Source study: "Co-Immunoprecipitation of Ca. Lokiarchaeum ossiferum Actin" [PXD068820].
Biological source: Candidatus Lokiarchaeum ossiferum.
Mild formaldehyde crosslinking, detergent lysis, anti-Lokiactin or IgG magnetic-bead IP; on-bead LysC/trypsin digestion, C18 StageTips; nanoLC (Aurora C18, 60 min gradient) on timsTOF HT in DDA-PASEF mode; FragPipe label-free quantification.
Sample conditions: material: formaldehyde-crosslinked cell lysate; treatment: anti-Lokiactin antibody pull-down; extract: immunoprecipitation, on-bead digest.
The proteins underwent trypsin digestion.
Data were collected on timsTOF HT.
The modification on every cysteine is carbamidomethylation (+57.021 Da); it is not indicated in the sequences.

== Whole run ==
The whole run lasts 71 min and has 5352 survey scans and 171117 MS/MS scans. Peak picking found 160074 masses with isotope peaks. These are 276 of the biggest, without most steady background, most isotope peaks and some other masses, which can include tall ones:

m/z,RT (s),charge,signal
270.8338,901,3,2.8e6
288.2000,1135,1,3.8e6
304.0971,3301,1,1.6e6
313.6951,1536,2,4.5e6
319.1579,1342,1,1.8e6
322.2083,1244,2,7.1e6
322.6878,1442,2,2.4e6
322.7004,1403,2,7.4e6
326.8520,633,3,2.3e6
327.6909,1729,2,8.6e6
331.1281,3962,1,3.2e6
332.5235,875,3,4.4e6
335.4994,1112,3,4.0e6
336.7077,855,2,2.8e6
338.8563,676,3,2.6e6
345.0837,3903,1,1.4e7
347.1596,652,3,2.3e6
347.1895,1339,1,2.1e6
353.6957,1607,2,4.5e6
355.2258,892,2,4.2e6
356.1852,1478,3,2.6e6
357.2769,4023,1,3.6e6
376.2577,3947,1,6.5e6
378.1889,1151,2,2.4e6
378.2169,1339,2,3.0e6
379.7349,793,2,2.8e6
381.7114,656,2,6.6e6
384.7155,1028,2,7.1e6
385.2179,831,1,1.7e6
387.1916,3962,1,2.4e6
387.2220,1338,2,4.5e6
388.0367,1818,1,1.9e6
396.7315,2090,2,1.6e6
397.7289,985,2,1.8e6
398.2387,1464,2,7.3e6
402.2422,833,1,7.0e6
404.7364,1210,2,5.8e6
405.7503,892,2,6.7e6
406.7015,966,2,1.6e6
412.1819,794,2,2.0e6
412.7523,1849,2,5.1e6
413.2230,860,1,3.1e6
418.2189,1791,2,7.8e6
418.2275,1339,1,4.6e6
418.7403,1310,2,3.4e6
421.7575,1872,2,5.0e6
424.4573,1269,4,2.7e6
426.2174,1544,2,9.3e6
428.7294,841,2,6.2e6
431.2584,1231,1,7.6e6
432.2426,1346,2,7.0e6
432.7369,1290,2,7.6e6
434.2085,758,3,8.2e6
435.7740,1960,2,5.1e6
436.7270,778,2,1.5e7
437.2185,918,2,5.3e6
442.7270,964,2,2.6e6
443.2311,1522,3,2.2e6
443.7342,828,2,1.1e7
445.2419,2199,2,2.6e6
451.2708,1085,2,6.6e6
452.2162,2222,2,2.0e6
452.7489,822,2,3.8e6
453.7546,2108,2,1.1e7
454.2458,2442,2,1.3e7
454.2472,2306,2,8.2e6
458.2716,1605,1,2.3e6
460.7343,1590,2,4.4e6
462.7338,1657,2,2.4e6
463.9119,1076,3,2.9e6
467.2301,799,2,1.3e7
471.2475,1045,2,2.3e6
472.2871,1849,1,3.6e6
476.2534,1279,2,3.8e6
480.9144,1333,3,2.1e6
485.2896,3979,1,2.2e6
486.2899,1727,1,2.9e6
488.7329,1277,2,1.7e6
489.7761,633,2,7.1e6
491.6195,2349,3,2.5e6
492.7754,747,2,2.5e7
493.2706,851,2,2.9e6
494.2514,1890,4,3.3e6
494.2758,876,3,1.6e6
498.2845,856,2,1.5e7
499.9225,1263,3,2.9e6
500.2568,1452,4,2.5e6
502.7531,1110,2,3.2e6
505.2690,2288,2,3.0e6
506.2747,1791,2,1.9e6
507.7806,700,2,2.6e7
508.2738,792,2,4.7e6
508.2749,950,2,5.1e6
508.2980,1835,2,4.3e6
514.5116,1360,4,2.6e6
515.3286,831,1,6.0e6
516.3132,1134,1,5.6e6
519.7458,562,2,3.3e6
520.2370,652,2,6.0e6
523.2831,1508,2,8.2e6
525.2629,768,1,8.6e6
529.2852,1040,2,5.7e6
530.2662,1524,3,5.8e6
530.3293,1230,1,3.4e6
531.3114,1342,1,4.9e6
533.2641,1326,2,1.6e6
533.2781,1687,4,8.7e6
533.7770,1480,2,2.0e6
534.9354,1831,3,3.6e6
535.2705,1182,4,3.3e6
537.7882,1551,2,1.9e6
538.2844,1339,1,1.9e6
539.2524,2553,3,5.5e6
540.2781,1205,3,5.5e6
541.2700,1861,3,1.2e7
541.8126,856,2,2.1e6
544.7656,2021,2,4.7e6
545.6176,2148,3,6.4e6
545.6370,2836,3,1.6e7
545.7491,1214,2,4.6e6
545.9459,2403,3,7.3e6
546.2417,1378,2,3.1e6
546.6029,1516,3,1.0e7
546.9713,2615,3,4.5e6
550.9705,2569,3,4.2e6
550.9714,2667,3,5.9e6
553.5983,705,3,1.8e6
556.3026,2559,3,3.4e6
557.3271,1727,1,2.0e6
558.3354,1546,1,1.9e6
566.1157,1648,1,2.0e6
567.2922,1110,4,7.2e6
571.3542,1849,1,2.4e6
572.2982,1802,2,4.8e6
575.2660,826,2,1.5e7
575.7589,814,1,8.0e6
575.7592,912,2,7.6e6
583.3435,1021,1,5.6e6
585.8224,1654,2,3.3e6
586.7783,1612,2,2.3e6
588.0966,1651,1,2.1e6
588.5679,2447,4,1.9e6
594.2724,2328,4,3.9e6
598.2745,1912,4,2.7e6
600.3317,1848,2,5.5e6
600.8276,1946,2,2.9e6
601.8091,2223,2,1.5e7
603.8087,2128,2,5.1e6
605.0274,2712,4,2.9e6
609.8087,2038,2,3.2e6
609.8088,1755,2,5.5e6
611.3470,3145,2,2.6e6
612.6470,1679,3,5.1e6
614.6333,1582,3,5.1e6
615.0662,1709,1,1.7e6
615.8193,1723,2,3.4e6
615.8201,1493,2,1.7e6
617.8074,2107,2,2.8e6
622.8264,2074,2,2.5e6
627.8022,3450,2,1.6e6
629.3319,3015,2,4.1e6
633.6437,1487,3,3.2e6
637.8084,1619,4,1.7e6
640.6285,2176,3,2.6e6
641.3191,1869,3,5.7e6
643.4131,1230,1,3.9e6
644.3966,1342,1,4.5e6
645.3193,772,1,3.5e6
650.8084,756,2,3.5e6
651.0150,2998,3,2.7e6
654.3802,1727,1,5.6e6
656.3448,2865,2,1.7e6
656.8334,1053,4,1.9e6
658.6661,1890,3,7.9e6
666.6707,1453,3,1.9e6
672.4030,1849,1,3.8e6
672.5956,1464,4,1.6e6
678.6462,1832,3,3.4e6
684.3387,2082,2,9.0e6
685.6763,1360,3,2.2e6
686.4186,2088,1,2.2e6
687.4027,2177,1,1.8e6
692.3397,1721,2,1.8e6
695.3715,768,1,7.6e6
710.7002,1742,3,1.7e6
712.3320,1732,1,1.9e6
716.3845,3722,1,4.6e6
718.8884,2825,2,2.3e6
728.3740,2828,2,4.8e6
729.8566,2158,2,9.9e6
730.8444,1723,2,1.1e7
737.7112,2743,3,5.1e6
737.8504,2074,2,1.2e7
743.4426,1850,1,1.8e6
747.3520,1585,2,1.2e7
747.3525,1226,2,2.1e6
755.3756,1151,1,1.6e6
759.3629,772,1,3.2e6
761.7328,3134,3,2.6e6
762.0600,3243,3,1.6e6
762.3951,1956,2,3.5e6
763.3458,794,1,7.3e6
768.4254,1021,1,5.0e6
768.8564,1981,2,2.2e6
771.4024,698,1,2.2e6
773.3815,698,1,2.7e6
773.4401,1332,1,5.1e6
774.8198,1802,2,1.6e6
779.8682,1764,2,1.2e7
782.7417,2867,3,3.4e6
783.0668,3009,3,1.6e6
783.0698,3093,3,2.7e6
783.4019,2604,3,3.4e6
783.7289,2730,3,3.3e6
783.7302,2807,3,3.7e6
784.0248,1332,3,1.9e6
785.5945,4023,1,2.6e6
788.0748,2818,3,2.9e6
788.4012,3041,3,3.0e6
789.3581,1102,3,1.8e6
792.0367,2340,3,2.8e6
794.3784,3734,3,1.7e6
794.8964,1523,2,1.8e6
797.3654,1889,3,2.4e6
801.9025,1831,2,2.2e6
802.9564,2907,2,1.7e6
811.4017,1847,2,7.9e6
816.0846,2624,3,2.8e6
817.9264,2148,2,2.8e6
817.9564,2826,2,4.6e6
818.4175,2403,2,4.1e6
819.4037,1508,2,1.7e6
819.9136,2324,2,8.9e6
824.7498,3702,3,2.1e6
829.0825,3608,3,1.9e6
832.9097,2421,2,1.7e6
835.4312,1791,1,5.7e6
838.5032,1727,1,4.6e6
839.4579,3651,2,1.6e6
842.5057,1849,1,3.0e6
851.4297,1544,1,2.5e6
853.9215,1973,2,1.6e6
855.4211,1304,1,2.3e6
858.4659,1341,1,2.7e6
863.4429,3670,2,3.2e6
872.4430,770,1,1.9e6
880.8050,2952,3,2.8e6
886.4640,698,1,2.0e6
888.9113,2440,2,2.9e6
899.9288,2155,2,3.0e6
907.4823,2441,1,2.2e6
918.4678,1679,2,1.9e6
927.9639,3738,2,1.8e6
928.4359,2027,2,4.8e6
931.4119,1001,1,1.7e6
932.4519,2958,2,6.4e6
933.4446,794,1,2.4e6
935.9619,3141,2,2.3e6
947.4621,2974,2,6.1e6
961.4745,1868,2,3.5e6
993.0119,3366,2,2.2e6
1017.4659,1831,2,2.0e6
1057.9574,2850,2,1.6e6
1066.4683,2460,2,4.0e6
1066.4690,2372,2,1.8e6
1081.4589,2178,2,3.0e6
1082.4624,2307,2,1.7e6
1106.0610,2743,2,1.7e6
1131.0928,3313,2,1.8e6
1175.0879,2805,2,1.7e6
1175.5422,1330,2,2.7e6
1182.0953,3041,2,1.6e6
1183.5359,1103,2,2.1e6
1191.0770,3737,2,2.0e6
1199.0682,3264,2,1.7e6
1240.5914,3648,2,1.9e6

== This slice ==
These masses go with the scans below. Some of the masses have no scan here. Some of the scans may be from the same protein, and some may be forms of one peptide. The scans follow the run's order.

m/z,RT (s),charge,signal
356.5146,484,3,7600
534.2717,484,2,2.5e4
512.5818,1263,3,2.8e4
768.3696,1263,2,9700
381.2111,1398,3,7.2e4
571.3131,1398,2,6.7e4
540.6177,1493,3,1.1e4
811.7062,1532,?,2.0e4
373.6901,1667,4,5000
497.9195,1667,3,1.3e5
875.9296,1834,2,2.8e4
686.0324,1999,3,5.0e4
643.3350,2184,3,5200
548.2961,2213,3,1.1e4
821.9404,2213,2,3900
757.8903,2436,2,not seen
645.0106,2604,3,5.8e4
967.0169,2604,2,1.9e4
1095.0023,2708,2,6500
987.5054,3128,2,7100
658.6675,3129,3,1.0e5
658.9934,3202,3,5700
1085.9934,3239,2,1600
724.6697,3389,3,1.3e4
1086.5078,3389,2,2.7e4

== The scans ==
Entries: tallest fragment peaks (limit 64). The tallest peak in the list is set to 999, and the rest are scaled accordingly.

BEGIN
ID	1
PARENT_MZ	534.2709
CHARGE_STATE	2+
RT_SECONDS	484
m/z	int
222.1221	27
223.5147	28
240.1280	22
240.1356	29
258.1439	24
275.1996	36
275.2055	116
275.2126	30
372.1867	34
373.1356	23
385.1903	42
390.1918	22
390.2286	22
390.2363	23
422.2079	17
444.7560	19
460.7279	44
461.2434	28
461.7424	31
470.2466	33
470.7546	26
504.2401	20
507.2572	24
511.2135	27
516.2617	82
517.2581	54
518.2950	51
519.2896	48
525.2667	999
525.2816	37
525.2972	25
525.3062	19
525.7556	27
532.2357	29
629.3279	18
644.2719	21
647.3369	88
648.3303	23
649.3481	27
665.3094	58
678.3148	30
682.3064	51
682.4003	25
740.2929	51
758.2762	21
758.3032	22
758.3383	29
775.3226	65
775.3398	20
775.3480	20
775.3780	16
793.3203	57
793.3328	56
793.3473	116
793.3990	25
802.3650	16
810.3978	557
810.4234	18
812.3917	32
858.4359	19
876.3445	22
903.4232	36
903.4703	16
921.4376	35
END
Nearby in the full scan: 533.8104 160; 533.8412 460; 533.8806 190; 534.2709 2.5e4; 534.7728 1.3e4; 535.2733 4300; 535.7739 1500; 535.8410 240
Top hit: EKYEQDKK - 99%
Peak labels: 240.14 b2-H2O+ | 258.14 b2+ | 275.21 y2+ | 372.19 internal QDK | 373.14 internal EQD | 390.24 y3+ | 461.24 y7-NH3++ | 461.74 y7-NH3++ 13C | 518.30 y4+ | 525.27 parent-H2O++ | 525.76 parent-NH3++ | 532.24 b4-H2O+ | 629.33 y5-H2O+ | 647.34 y5+ | 678.31 b5+ | 775.32 b6-H2O+ | 793.33 b6+ | 810.40 y6+ | 903.42 b7-H2O+ | 921.44 b7+

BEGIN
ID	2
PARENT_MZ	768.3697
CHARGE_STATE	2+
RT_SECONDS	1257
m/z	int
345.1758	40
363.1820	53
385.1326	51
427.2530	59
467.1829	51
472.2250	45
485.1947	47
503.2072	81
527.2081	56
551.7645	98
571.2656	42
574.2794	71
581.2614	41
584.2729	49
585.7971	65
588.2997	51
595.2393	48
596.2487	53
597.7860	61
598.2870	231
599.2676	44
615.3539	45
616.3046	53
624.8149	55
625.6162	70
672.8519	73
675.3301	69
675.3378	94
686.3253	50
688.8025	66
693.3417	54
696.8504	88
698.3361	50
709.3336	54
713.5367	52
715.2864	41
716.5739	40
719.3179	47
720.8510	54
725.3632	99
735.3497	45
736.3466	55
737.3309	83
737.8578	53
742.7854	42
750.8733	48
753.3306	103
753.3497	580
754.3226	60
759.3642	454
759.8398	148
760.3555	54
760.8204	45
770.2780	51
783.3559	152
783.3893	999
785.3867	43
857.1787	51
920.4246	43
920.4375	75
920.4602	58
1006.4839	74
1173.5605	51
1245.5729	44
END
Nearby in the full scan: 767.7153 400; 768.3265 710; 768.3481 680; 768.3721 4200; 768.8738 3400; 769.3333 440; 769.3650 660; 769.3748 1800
Top hit: EGTTNLHPPPESEK - 99%
Peak labels: 345.18 y3-H2O+ | 363.18 y3+ | 485.19 b5-H2O+ | 503.21 b5+ | 571.27 y5-H2O+ | 574.28 y10++ | 588.30 a6+ | 598.29 b6-H2O+ | 599.27 b6-NH3+ | 616.30 b6+ | 624.81 y11++ | 675.34 y12++ | 686.33 y6+ | 735.35 b7-H2O+ | 753.35 b7+ | 759.36 parent-H2O++ | 783.39 y7+ | 920.44 y8+ | 1173.56 b11+

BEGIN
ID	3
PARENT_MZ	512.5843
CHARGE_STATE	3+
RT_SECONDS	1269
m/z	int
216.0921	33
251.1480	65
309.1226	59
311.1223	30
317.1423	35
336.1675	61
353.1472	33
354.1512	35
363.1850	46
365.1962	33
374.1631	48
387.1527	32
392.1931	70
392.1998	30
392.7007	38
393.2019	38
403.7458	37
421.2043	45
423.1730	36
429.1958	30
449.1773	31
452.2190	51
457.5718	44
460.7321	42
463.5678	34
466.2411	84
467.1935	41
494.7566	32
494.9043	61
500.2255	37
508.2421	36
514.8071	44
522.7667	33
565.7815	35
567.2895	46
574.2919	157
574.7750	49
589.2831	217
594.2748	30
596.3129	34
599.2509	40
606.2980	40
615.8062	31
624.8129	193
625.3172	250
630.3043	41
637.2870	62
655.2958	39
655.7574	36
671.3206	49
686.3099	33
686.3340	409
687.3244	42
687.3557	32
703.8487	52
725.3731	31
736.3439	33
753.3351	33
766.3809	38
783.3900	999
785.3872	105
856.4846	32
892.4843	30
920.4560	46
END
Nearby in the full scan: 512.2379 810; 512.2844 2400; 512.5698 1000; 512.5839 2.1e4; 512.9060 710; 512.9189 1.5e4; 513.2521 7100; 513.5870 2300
The same neutral mass as scan 2, at another charge and at about the same time. Recurring here: that scan's y3+, y6+, y7+, y8+, y10++ and y11++.
Top hit: EGTTNLHPPPESEK - 99%
Peak labels: 363.19 y3+ | 365.20 internal NLH | 392.20 y7++ | 452.22 y8-NH3++ | 460.73 y8++ | 466.24 internal TNLH | 508.24 internal PPPES | 522.77 b10++ | 565.78 y10-NH3++ | 574.29 y10++ | 589.28 y5+ | 615.81 y11-H2O++ | 624.81 y11++ | 625.32 y11++ 13C | 637.29 internal PPPESE | 686.31 b13-H2O++ | 686.33 y6+ | 703.85 y13++ | 783.39 y7+ | 920.46 y8+

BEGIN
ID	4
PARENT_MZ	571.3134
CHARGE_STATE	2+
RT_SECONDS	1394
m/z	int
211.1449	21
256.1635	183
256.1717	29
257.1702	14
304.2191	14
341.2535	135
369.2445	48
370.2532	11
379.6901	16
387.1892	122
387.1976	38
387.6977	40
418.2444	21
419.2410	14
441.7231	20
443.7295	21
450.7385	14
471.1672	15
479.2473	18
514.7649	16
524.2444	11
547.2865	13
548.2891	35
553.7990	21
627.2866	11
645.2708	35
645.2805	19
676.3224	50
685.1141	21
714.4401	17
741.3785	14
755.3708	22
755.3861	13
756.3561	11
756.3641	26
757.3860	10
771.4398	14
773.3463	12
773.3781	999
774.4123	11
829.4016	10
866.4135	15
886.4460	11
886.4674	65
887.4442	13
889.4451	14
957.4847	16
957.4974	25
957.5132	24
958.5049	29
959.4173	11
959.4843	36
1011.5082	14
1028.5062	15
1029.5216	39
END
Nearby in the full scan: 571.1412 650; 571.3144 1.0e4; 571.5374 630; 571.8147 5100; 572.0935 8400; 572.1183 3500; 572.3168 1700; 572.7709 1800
Top hit: LAAIPEEDRK - 99%
Peak labels: 211.14 internal IP | 256.16 b3+ | 341.25 a4+ | 369.24 b4+ | 387.19 y6++ | 418.24 y3+ | 443.73 y7++ | 471.17 internal PEED | 479.25 y8++ | 514.76 y9++ | 547.29 y4+ | 676.32 y5+ | 755.37 y6-H2O+ | 756.36 y6-NH3+ | 773.38 y6+ | 886.47 y7+ | 957.50 y8+ | 958.50 y8+ 13C | 1011.51 y9-NH3+

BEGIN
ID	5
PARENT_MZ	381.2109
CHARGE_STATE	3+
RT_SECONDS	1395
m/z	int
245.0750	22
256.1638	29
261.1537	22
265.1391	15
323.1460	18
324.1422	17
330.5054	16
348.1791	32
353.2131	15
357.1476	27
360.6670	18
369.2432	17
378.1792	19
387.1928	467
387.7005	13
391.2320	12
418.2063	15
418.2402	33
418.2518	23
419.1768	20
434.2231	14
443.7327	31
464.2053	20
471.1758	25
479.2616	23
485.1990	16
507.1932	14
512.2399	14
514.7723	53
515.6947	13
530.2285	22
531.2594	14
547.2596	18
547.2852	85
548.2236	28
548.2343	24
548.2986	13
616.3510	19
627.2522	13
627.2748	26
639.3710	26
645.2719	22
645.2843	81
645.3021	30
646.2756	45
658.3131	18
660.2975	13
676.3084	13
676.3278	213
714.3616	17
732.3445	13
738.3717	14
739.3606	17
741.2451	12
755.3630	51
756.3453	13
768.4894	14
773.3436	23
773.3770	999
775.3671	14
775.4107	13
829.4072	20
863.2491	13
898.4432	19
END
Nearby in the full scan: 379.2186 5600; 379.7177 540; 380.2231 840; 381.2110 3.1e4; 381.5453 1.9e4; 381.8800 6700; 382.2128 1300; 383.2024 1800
Same neutral mass as scan 4, at another charge and at about the same time. Shared peaks include that scan's b4+, y3+, y4+, y5+, y6+, y6++, y7++ and y9++.
Top hit: LAAIPEEDRK - 99%
Peak labels: 245.08 internal ED | 256.16 b3+ | 265.14 y4-H2O++ | 369.24 b4+ | 387.19 y6++ | 418.24 y3+ | 443.73 y7++ | 479.26 y8++ | 514.77 y9++ | 547.29 y4+ | 627.27 internal PEEDR | 658.31 y5-H2O+ | 676.33 y5+ | 755.36 y6-H2O+ | 756.35 y6-NH3+ | 773.38 y6+

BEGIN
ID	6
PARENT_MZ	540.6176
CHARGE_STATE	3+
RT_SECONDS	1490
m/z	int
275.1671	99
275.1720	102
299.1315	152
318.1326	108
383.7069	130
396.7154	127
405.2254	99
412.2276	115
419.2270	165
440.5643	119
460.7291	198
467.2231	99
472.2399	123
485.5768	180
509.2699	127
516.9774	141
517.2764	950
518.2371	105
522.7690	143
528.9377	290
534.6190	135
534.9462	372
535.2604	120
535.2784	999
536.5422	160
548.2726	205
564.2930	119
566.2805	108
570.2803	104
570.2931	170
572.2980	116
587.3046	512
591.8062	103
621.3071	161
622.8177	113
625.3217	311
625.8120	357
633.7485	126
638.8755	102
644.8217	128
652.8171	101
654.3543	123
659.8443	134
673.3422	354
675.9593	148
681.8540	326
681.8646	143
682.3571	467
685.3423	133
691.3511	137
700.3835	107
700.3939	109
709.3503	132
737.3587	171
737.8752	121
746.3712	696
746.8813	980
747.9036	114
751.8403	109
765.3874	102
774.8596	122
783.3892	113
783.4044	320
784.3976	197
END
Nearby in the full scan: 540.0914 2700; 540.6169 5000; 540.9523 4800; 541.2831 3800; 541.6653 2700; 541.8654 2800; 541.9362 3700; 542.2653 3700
Top hit: KEITDLHEEIHAGK - 99%
Peak labels: 275.17 y3+ | 412.23 y4+ | 419.23 b7++ | 460.73 y8++ | 467.22 internal TDLH | 517.28 y9++ | 534.62 parent-H2O+++ | 534.95 parent-NH3+++ | 548.27 b9++ | 566.28 y10-NH3++ | 570.28 b5-NH3+ | 587.30 b5+ | 625.32 y11++ | 654.35 y6+ | 673.34 b11++ | 681.85 y12++ | 682.36 y12++ 13C | 700.38 b6+ | 737.36 b13++ | 737.88 y13-NH3++ | 746.37 y13++ | 765.39 y7-H2O+ | 783.40 y7+

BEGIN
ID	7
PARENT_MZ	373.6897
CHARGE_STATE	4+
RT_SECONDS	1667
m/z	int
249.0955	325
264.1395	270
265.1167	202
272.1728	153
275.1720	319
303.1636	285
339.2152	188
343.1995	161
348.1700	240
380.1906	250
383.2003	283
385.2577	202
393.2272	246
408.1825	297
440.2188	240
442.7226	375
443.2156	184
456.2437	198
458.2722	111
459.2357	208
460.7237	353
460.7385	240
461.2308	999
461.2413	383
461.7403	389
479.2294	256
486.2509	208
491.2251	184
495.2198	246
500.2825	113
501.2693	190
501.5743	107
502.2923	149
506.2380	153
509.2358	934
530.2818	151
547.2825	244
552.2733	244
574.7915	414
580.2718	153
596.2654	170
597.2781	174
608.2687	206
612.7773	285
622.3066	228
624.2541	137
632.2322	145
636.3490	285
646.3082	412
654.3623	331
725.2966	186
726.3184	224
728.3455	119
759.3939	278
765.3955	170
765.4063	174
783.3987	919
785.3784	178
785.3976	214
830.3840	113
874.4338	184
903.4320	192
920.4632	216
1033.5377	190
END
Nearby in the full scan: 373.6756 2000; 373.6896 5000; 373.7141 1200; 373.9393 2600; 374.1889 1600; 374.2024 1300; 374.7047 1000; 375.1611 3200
Relative to scan 6, the neutral mass is about 128.10 Da lighter. Shared peaks include that scan's y3+, y6+, y7+ and y8++.
Top hit: EITDLHEEIHAGK - 98%
Peak labels: 275.17 y3+ | 383.20 y7-H2O++ | 460.74 y8++ | 495.22 internal DLHE | 509.24 internal LHEE | 574.79 y10++ | 636.35 y6-H2O+ | 654.36 y6+ | 765.40 y7-H2O+ | 783.40 y7+ | 903.43 y8-NH3+ | 920.46 y8+ | 1033.54 y9+

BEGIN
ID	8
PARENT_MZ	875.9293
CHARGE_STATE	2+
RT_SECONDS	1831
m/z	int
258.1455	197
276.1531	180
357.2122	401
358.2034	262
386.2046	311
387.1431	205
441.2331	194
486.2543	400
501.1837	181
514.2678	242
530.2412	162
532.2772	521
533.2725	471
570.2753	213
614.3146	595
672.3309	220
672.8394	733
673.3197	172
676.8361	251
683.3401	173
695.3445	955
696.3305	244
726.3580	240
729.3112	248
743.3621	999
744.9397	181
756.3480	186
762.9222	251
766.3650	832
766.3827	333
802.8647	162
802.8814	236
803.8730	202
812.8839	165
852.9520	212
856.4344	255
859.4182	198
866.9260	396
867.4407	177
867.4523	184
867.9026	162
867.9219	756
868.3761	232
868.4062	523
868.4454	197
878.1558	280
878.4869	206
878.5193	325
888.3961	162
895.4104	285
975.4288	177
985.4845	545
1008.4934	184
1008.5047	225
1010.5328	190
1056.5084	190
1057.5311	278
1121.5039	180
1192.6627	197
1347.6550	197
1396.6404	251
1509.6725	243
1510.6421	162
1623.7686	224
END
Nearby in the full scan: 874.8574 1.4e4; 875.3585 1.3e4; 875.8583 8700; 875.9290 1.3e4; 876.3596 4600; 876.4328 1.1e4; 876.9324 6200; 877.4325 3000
Top hit: KIDEQELEAYQQEK - 99%
Peak labels: 258.15 y2-H2O+ | 276.15 y2+ | 357.21 b3+ | 386.20 y3-H2O+ | 486.25 b4+ | 514.27 y4-H2O+ | 532.28 y4+ | 614.31 b5+ | 695.34 y5+ | 743.36 b6+ | 766.37 y6+ | 802.88 b13++ | 856.43 b7+ | 866.93 parent-H2O++ | 895.41 y7+ | 985.48 b8+ | 1008.50 y8+ | 1056.51 b9+ | 1347.66 b11+ | 1509.67 y12+

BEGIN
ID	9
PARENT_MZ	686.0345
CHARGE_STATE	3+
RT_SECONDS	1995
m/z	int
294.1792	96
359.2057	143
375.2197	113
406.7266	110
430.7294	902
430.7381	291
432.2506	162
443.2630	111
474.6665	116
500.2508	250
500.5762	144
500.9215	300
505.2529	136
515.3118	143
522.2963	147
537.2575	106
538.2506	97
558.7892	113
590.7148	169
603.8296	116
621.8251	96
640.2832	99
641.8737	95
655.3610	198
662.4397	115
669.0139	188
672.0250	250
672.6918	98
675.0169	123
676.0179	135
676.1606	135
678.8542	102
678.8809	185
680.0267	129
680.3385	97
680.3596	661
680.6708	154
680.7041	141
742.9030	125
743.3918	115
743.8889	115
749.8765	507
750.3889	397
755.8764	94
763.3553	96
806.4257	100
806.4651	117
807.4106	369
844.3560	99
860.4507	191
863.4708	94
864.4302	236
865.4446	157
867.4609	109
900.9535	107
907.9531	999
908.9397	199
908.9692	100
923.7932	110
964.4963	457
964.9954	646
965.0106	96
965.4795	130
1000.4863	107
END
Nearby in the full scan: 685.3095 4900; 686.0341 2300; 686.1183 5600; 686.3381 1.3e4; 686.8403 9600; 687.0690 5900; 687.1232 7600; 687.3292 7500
Top hit: KLSNEEIAEINLNRQER - 90%
Peak labels: 443.26 b4+ | 621.83 y10++ | 680.03 parent-H2O+++ | 680.36 parent-NH3+++ | 742.90 y12++ | 807.41 y13++ | 864.43 y14++ | 867.46 b8-H2O+ | 907.95 y15++ | 964.50 y16++ | 965.00 y16++ 13C

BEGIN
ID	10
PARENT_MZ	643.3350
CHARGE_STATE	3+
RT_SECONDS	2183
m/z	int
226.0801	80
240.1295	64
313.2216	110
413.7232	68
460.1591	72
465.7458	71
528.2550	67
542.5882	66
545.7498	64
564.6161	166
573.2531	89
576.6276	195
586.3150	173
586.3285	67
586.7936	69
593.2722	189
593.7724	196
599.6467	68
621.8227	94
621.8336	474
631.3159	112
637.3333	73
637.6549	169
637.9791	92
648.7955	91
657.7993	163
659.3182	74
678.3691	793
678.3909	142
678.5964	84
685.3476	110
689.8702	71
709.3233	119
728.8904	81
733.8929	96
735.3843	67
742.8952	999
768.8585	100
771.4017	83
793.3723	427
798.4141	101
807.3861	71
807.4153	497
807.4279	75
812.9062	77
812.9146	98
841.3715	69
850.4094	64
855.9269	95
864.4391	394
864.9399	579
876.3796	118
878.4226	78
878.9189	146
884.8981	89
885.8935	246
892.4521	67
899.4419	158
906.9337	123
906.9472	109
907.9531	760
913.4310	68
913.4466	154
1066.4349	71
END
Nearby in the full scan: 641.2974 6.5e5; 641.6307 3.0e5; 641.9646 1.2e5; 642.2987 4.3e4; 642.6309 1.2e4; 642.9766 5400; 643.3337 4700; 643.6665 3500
Against scan 9, the neutral mass is about 128.10 Da lighter. The peaks in common include that scan's y10++, y12++, y13++, y14++ and y15++.
Top hit: LSNEEIAEINLNRQER - 99%
Peak labels: 528.26 internal NRQE | 573.25 b5+ | 576.63 y14+++ | 586.32 y9++ | 621.83 y10++ | 637.33 parent-H2O+++ | 637.65 parent-NH3+++ | 678.37 y11++ | 733.89 y12-H2O++ | 742.90 y12++ | 798.41 y6-NH3+ | 807.42 y13++ | 812.91 b14++ | 855.93 y14-NH3++ | 864.44 y14++ | 864.94 y14++ 13C | 899.44 y15-NH3++ | 907.95 y15++

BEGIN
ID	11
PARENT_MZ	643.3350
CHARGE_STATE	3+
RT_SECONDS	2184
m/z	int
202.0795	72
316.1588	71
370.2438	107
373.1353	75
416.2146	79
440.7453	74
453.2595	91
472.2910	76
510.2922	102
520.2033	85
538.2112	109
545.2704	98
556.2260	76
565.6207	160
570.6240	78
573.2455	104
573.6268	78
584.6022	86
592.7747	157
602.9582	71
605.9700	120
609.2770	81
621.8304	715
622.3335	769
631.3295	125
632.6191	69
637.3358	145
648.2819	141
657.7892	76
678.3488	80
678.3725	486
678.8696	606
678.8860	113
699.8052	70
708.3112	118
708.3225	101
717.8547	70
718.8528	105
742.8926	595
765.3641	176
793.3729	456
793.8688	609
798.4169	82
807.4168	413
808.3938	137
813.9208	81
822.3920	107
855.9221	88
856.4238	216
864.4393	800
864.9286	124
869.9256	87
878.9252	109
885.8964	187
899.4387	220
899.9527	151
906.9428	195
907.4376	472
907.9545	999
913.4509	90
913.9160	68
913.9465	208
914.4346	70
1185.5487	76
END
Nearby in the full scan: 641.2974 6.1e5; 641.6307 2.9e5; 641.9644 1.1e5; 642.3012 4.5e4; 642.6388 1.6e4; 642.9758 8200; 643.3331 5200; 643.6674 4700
Same precursor as scan 10 and at about the same time. Recurring here: that scan's b5+, y10++, y11++, y12++, y13++, y14++ and y15++.
Top hit: LSNEEIAEINLNRQER - 90%
Peak labels: 373.14 internal NEE | 556.23 b5-NH3+ | 573.25 b5+ | 621.83 y10++ | 622.33 y10++ 13C | 637.34 parent-H2O+++ | 678.37 y11++ | 678.87 y11++ 13C | 742.89 y12++ | 798.42 y6-NH3+ | 807.42 y13++ | 855.92 y14-NH3++ | 864.44 y14++ | 899.44 y15-NH3++ | 907.95 y15++

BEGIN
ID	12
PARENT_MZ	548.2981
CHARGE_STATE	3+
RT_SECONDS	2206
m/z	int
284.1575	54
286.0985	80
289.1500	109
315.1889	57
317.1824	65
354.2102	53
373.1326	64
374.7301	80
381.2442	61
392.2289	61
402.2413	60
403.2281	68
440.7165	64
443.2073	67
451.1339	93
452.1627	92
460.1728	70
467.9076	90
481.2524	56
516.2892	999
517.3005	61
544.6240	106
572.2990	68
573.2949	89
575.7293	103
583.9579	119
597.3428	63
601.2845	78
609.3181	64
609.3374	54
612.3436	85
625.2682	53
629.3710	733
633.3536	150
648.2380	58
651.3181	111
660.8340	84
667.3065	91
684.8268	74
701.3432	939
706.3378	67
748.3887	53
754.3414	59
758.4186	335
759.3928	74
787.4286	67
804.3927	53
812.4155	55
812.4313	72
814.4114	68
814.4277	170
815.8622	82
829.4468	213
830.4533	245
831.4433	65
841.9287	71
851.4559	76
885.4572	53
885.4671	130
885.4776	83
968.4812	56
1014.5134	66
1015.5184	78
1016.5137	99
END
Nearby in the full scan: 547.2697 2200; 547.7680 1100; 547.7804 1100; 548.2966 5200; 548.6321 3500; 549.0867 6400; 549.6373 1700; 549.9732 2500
Top hit: KLSNEEIAEINLNR - 99%
Peak labels: 315.19 y5++ | 373.13 internal NEE | 402.24 y3+ | 516.29 y4+ | 572.30 b5+ | 612.34 y5-NH3+ | 629.37 y5+ | 701.34 b6+ | 758.42 y6+ | 812.43 y7-NH3+ | 814.43 b7+ | 829.45 y7+ | 885.47 b8+ | 1014.51 b9+ | 1015.52 b9+ 13C | 1016.51 b9+ 13C2

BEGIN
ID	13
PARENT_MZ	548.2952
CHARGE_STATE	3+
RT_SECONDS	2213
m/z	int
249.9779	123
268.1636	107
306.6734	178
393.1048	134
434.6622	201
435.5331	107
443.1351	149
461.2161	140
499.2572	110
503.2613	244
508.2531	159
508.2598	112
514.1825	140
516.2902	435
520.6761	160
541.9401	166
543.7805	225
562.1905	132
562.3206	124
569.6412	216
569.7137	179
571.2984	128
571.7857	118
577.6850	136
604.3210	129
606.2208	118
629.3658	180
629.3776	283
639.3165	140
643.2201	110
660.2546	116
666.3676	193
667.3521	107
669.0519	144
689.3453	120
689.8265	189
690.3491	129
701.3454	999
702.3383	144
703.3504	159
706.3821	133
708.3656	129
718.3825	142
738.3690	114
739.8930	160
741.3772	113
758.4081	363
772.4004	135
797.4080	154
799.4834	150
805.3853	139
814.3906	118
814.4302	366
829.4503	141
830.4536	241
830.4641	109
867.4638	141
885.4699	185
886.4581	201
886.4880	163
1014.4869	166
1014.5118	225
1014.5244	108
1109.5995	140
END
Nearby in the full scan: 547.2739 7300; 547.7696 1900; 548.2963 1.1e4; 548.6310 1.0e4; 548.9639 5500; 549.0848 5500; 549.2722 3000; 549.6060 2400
The same precursor as scan 12 and at about the same time. Recurring here: scan 12's b6+, b7+, b8+, b9+, y4+, y5+, y6+ and y7+.
Top hit: KLSNEEIAEINLNR - 90%
Peak labels: 306.67 y5-NH3++ | 499.26 y4-NH3+ | 516.29 y4+ | 629.38 y5+ | 701.35 b6+ | 758.41 y6+ | 797.41 b7-NH3+ | 814.43 b7+ | 829.45 y7+ | 867.46 b8-H2O+ | 885.47 b8+ | 1014.51 b9+ | 1109.60 b10-H2O+

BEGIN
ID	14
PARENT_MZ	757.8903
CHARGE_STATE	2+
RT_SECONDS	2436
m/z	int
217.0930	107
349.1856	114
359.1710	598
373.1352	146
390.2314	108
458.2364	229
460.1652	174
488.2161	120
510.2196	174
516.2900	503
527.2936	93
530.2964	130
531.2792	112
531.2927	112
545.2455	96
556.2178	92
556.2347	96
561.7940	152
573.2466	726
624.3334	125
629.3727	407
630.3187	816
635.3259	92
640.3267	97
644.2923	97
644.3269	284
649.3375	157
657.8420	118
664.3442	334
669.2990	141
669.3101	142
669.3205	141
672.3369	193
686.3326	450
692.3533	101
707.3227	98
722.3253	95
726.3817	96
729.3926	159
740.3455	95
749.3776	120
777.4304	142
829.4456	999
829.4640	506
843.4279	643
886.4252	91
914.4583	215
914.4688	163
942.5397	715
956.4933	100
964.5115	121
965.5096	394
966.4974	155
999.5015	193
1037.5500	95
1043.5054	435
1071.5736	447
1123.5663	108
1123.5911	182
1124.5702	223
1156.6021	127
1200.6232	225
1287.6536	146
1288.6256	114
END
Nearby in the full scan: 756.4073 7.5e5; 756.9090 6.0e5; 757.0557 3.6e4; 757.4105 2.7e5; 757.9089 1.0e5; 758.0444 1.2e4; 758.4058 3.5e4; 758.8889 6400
Compared with scan 13, this peptide measures about 128.10 Da lighter. Recurring here: scan 13's y4+, y5+ and y7+. Shifted by that mass: that scan's b6+ to 573.25 (b5+ here), b7+ to 686.33 (b6+ here), b9+ to 886.43 (b8+ here).
Top hit: LSNEEIAEINLNR - 99%
Peak labels: 373.14 internal NEE | 460.17 internal SNEE | 516.29 y4+ | 527.29 y9-H2O++ | 556.22 b5-NH3+ | 573.25 b5+ | 629.37 y5+ | 657.84 y11++ | 669.31 b6-NH3+ | 686.33 b6+ | 692.35 y12-H2O++ | 740.35 b7-NH3+ | 749.38 parent-NH3++ | 829.45 y7+ | 886.43 b8+ | 942.54 y8+ | 999.50 b9+ | 1071.57 y9+ | 1200.62 y10+

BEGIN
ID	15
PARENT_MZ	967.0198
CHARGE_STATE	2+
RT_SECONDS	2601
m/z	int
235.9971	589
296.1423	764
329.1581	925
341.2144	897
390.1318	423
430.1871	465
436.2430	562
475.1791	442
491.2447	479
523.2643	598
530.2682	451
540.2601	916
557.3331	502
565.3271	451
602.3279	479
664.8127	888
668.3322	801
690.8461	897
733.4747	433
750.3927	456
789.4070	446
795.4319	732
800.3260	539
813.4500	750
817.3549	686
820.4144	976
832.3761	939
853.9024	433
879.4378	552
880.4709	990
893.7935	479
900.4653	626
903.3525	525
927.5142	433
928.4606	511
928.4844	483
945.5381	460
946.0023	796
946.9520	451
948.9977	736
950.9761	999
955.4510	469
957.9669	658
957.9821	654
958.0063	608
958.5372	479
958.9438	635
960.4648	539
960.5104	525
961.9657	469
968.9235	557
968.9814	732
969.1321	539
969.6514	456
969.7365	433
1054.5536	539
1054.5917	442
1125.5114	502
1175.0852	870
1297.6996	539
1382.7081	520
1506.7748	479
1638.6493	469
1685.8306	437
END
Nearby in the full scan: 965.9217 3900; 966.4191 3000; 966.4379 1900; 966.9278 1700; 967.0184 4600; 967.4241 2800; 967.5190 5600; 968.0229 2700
Top hit: RLAELETLQENISSTTK - 90%
Peak labels: 436.24 y4+ | 523.26 y5+ | 750.39 y7+ | 795.43 b7-H2O+ | 813.45 b7+ | 879.44 y8+ | 958.01 parent-H2O++ | 1054.59 b9+ | 1297.70 b11+

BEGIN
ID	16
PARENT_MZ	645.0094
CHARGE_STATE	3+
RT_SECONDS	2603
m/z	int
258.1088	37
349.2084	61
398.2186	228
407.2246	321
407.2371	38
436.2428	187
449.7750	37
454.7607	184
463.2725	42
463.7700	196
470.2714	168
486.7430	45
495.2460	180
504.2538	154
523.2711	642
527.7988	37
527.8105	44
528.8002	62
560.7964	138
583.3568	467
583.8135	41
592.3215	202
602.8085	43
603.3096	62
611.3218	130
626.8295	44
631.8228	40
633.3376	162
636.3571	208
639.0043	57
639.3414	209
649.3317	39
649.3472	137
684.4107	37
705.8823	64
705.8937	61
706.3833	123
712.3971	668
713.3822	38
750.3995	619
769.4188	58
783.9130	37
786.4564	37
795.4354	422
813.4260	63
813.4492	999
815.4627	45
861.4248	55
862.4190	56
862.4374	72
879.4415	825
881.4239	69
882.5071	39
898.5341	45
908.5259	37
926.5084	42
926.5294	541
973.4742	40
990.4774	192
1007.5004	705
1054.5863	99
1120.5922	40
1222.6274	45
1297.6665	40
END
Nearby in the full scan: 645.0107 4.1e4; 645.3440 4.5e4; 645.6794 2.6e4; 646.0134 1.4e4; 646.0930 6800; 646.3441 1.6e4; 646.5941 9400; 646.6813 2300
The same neutral mass as scan 15, at another charge and at about the same time. Shared peaks include scan 15's b7+, b9+, y4+, y5+, y7+ and y8+.
Top hit: RLAELETLQENISSTTK - 99%
Peak labels: 258.11 internal QE | 349.21 y3+ | 398.22 b7-H2O++ | 407.22 b7++ | 436.24 y4+ | 454.76 b8-H2O++ | 463.77 b8++ | 470.27 b4+ | 495.25 y9-H2O++ | 504.25 y9++ | 523.27 y5+ | 527.80 b9++ | 560.80 y10++ | 583.36 b5+ | 583.81 b10-NH3++ | 592.32 b10++ | 602.81 y11-NH3++ | 603.31 y11-NH3++ 13C | 611.32 y11++ | 636.36 y6+ | 639.00 parent-H2O+++ | 639.34 parent-NH3+++ | 649.35 b11++ | 705.88 b12++ | 712.40 b6+ | 750.40 y7+ | 783.91 b14-H2O++ | 795.44 b7-H2O+ | 813.45 b7+ | 861.42 y8-H2O+ | 862.42 y8-NH3+ | 879.44 y8+ | 898.53 a8+ | 908.53 b8-H2O+ | 926.53 b8+ | 990.48 y9-NH3+ | 1007.50 y9+ | 1054.59 b9+ | 1120.59 y10+ | 1297.67 b11+

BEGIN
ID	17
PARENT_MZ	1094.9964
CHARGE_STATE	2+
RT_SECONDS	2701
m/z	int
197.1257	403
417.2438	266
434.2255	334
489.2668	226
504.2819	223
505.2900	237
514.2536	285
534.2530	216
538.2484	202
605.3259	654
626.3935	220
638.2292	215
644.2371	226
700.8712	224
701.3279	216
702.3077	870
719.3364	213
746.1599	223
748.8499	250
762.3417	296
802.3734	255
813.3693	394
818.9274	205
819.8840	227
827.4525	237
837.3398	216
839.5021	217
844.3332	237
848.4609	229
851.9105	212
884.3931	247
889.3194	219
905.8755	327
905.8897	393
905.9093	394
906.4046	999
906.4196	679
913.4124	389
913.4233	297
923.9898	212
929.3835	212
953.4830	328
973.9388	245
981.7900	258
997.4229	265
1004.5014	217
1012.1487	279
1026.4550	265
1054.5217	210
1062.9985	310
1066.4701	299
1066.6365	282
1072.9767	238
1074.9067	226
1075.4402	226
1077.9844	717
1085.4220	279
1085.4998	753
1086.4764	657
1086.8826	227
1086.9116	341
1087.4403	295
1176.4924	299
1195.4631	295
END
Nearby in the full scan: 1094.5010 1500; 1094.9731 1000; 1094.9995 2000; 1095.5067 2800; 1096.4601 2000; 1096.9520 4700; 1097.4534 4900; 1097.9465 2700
Top hit: QLYENAQSM(ox)MEELTSGNVK isolated at M+1 - 40%; QLYENAQSMM(ox)EELTSGNVK isolated at M+1 - 30%
Peak labels for the first candidate: 417.24 y4+ | 504.28 y5+ | 505.29 y5+ 13C | 534.25 b4+ | 605.33 y6+ | 701.33 b6-H2O+ | 702.31 b6-NH3+ | 719.34 b6+ | 762.34 y14-NH3++ | 973.94 y17++ | 1085.50 parent-H2O++ | 1195.46 b10-NH3+

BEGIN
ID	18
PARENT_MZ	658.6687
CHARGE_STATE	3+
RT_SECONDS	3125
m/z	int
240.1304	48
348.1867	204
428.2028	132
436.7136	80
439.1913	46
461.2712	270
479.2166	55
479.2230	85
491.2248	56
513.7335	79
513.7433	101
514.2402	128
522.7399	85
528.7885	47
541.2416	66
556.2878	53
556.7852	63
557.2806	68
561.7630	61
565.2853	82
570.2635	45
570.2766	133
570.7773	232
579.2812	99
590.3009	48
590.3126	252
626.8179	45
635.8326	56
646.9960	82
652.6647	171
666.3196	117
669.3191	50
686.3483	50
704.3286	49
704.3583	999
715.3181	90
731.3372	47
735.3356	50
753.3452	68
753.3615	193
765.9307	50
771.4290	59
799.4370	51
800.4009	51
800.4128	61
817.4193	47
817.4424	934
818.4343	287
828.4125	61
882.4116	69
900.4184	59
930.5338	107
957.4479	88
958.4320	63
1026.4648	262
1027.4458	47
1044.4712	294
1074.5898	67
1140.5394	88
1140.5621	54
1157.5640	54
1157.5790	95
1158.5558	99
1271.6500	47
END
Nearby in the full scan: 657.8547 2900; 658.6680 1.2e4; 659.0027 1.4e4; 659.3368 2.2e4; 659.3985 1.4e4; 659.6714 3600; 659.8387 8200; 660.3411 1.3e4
Top hit: ATEHLNSFGSILNEIGSGK - 99%
Peak labels: 348.19 y4+ | 439.19 b4+ | 461.27 y5+ | 479.22 b9++ | 513.73 b10-H2O++ | 522.74 b10++ | 528.79 y11-H2O++ | 570.28 b11-H2O++ | 570.78 b11-NH3++ | 579.28 b11++ | 590.31 y6+ | 626.82 b12-H2O++ | 635.83 b12++ | 652.66 parent-H2O+++ | 666.32 b6+ | 686.35 y7-H2O+ | 704.36 y7+ | 735.34 b7-H2O+ | 753.35 b7+ | 799.44 y8-H2O+ | 800.41 y8-NH3+ | 817.44 y8+ | 828.41 y16-NH3++ | 882.41 b8-H2O+ | 900.42 b8+ | 930.53 y9+ | 957.45 b9+ | 1026.46 b10-H2O+ | 1027.45 b10-NH3+ | 1044.47 b10+ | 1074.59 y11+ | 1140.54 b11-NH3+ | 1157.56 b11+

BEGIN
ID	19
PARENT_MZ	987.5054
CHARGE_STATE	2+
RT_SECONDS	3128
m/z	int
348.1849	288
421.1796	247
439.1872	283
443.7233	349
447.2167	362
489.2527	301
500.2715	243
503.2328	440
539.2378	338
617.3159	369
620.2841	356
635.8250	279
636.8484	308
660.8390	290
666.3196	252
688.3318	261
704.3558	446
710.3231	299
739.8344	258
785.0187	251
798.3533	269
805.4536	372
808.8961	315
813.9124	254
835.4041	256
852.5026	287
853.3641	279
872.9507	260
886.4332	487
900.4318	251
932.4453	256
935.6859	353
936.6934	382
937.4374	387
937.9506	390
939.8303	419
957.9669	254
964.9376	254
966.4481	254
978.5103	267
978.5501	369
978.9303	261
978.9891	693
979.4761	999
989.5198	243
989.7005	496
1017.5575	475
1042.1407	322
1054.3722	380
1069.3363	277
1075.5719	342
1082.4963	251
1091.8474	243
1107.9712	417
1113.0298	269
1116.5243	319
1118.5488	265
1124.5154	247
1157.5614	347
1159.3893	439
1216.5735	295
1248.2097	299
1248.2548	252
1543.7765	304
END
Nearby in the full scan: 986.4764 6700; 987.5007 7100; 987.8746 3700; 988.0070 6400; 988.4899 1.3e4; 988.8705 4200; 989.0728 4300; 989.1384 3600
Same neutral mass as scan 18, at another charge and at about the same time. Recurring here: that scan's b4+, b6+, b8+, b11+, b12++, y4+ and y7+.
Top hit: ATEHLNSFGSILNEIGSGK - 90%
Peak labels: 348.18 y4+ | 421.18 b4-H2O+ | 439.19 b4+ | 500.27 y10-H2O++ | 635.83 b12++ | 666.32 b6+ | 704.36 y7+ | 813.91 b15++ | 900.43 b8+ | 978.51 parent-H2O++ | 978.99 parent-NH3++ | 1017.56 y10+ | 1157.56 b11+

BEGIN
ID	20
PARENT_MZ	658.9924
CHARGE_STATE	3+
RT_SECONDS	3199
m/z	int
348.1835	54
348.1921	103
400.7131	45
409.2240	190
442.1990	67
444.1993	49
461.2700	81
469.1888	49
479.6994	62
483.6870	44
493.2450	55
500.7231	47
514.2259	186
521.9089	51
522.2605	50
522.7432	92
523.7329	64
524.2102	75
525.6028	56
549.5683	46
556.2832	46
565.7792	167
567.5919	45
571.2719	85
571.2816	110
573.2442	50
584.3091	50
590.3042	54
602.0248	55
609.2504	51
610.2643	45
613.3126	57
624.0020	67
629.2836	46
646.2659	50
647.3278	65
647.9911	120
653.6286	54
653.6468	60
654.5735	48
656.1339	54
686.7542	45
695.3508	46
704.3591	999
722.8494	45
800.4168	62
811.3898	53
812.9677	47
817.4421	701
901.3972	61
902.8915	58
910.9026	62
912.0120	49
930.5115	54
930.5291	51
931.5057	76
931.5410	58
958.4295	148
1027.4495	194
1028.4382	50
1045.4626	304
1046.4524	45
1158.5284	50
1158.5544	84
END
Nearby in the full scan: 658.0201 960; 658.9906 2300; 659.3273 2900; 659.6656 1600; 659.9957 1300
Relative to scan 19, this peptide measures about 0.96 Da heavier. Shared peaks include scan 19's y4+ and y7+. Moved by the same mass: scan 19's b8+ to 901.40.
Top hit: ATEHLN(deam)SFGSILNEIGSGK - 80%
Peak labels: 348.18 y4+ | 400.71 y8-NH3++ | 409.22 y8++ | 442.20 b8-H2O++ | 461.27 y5+ | 514.23 b10-H2O++ | 571.27 b11-NH3++ | 590.30 y6+ | 704.36 y7+ | 800.42 y8-NH3+ | 817.44 y8+ | 901.40 b8+ | 930.53 y9+ | 958.43 b9+ | 1027.45 b10-H2O+ | 1028.44 b10-NH3+ | 1045.46 b10+ | 1158.55 b11+

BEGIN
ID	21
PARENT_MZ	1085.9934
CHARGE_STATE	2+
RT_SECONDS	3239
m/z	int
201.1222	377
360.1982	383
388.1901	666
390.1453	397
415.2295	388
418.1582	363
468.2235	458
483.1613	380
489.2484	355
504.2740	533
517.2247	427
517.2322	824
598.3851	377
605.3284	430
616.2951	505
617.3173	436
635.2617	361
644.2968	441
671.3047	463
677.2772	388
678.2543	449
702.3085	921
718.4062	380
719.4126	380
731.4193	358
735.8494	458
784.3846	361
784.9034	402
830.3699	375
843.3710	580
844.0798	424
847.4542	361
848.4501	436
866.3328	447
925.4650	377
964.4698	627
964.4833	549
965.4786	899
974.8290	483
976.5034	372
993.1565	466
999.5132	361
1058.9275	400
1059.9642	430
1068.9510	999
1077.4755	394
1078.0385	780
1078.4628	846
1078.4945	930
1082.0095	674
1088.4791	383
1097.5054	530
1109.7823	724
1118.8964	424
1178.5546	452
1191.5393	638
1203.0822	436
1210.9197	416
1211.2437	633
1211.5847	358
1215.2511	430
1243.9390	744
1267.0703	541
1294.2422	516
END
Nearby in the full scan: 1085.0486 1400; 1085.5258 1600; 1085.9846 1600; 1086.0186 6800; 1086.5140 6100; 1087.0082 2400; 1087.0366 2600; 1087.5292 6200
Top hit: (pyro)-QLYENAQSM(ox)MEELTSGNVK - 70%; (pyro)-QLYENAQSMM(ox)EELTSGNVK - 25%
Peak labels for the first candidate: 360.20 a3+ | 388.19 b3+ | 504.27 y5+ | 517.23 b4+ | 605.33 y6+ | 671.30 y12++ | 702.31 b6+ | 718.41 y7+ | 830.37 b7+ | 847.45 y8+ | 976.50 y9+ | 1077.48 parent-NH3++

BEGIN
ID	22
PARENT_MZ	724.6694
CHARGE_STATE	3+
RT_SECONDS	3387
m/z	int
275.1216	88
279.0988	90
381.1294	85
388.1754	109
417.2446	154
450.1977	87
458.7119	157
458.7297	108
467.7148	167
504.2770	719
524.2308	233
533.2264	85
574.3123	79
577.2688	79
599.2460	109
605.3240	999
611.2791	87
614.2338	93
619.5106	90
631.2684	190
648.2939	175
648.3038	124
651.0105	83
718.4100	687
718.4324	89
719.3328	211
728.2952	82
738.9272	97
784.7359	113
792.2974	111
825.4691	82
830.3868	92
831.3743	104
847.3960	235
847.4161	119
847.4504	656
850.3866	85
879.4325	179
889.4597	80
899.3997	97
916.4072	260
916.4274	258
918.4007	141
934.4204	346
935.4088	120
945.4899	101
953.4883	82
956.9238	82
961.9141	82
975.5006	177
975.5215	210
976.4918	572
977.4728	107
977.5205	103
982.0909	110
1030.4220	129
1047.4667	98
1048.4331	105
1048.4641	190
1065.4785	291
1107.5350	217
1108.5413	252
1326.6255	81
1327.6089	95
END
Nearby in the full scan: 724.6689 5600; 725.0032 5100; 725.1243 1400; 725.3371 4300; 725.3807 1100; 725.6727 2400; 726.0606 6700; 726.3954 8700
Top hit: QLYENAQSMMEELTSGNVK - 99%
Peak labels: 417.24 y4+ | 504.28 y5+ | 605.32 y6+ | 611.28 y11-NH3++ | 631.27 b5-NH3+ | 648.29 b5+ | 718.41 y7+ | 719.33 b6+ | 847.40 b7+ | 847.45 y8+ | 916.41 b8-H2O+ | 934.42 b8+ | 956.92 y17-H2O++ | 976.49 y9+ | 1047.47 b9-H2O+ | 1048.43 b9-NH3+ | 1065.48 b9+ | 1107.54 y10+ | 1108.54 y10+ 13C

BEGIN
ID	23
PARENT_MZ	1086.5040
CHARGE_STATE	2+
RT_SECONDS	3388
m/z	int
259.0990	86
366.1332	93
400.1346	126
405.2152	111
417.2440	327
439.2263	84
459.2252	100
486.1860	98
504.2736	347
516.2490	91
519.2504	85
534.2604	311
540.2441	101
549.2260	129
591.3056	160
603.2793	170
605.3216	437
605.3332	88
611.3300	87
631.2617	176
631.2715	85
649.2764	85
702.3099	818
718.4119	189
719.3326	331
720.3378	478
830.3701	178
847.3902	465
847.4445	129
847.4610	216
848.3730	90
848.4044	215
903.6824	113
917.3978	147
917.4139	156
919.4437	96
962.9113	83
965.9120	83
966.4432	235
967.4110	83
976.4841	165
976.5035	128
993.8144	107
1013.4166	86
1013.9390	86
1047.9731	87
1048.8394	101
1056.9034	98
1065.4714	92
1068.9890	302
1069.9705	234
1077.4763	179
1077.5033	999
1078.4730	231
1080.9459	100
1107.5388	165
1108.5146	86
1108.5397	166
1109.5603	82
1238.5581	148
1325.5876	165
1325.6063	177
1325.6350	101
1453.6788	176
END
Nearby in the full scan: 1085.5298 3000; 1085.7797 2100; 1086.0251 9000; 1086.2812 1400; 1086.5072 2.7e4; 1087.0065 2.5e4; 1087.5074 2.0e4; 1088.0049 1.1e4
The same neutral mass as scan 22, in a different charge state and at about the same time. The peaks in common include that scan's b9+, y4+, y5+, y6+, y7+, y8+, y9+ and y10+.
Top hit: QLYENAQSMMEELTSGNVK - 99%
Peak labels: 405.22 b3+ | 417.24 y4+ | 504.27 y5+ | 516.25 b4-H2O+ | 534.26 b4+ | 605.32 y6+ | 631.27 b5-NH3+ | 702.31 b6-NH3+ | 718.41 y7+ | 719.33 b6+ | 830.37 b7-NH3+ | 847.39 b7+ | 847.44 y8+ | 917.40 b8-NH3+ | 965.91 y17++ | 976.50 y9+ | 1013.94 y18-NH3++ | 1065.47 b9+ | 1077.50 parent-H2O++ | 1107.54 y10+ | 1108.54 y10+ 13C | 1238.56 y11+ | 1325.61 y12+ | 1453.68 y13+

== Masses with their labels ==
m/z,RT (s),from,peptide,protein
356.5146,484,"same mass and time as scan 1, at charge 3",EKYEQDKK,Uncharacterized protein (A0ABY6HWK5)
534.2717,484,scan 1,EKYEQDKK,Uncharacterized protein (A0ABY6HWK5)
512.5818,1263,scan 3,EGTTNLHPPPESEK,Uncharacterized protein (A0ABY6HWK5)
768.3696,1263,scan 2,EGTTNLHPPPESEK,Uncharacterized protein (A0ABY6HWK5)
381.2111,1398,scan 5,LAAIPEEDRK,Uncharacterized protein (A0ABY6HWK5)
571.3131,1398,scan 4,LAAIPEEDRK,Uncharacterized protein (A0ABY6HWK5)
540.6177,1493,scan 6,KEITDLHEEIHAGK,Uncharacterized protein (A0ABY6HWK5)
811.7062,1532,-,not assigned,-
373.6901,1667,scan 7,EITDLHEEIHAGK,Uncharacterized protein (A0ABY6HWK5)
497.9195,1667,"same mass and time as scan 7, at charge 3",EITDLHEEIHAGK,Uncharacterized protein (A0ABY6HWK5)
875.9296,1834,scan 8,KIDEQELEAYQQEK,Uncharacterized protein (A0ABY6HWK5)
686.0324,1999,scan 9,KLSNEEIAEINLNRQER,Uncharacterized protein (A0ABY6HWK5)
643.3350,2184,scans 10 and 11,LSNEEIAEINLNRQER,Uncharacterized protein (A0ABY6HWK5)
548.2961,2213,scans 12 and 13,KLSNEEIAEINLNR,Uncharacterized protein (A0ABY6HWK5)
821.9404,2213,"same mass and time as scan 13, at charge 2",KLSNEEIAEINLNR,Uncharacterized protein (A0ABY6HWK5)
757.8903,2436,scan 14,LSNEEIAEINLNR,Uncharacterized protein (A0ABY6HWK5)
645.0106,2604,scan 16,RLAELETLQENISSTTK,Uncharacterized protein (A0ABY6HWK5)
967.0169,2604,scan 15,RLAELETLQENISSTTK,Uncharacterized protein (A0ABY6HWK5)
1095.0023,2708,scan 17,QLYENAQSM(ox)MEELTSGNVK isolated at M+1 (only a guess),"Uncharacterized protein (A0ABY6HWK5), if the peptide is right"
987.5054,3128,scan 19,ATEHLNSFGSILNEIGSGK,Uncharacterized protein (A0ABY6HWK5)
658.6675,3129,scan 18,ATEHLNSFGSILNEIGSGK,Uncharacterized protein (A0ABY6HWK5)
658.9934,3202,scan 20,ATEHLN(deam)SFGSILNEIGSGK (uncertain),"Uncharacterized protein (A0ABY6HWK5), if the peptide is right"
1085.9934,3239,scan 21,(pyro)-QLYENAQSM(ox)MEELTSGNVK (site uncertain),Uncharacterized protein (A0ABY6HWK5)
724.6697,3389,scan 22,QLYENAQSMMEELTSGNVK,Uncharacterized protein (A0ABY6HWK5)
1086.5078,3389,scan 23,QLYENAQSMMEELTSGNVK,Uncharacterized protein (A0ABY6HWK5)

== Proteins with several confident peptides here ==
- Scans 1, 2, 3, 4, 5, 6, 7, 8, 9, 10, 11, 12, 13, 14, 15, 16, 18, 19, 21, 22 and 23: 13 peptides of Uncharacterized protein (NEF87_004051, A0ABY6HWK5). These scans cover residues 8-21, 25-41, 50-78, 87-103, 123-130, 155-168, 185-203 and 208-221 of its 488 residues. Scans 17 and 20 may belong here too.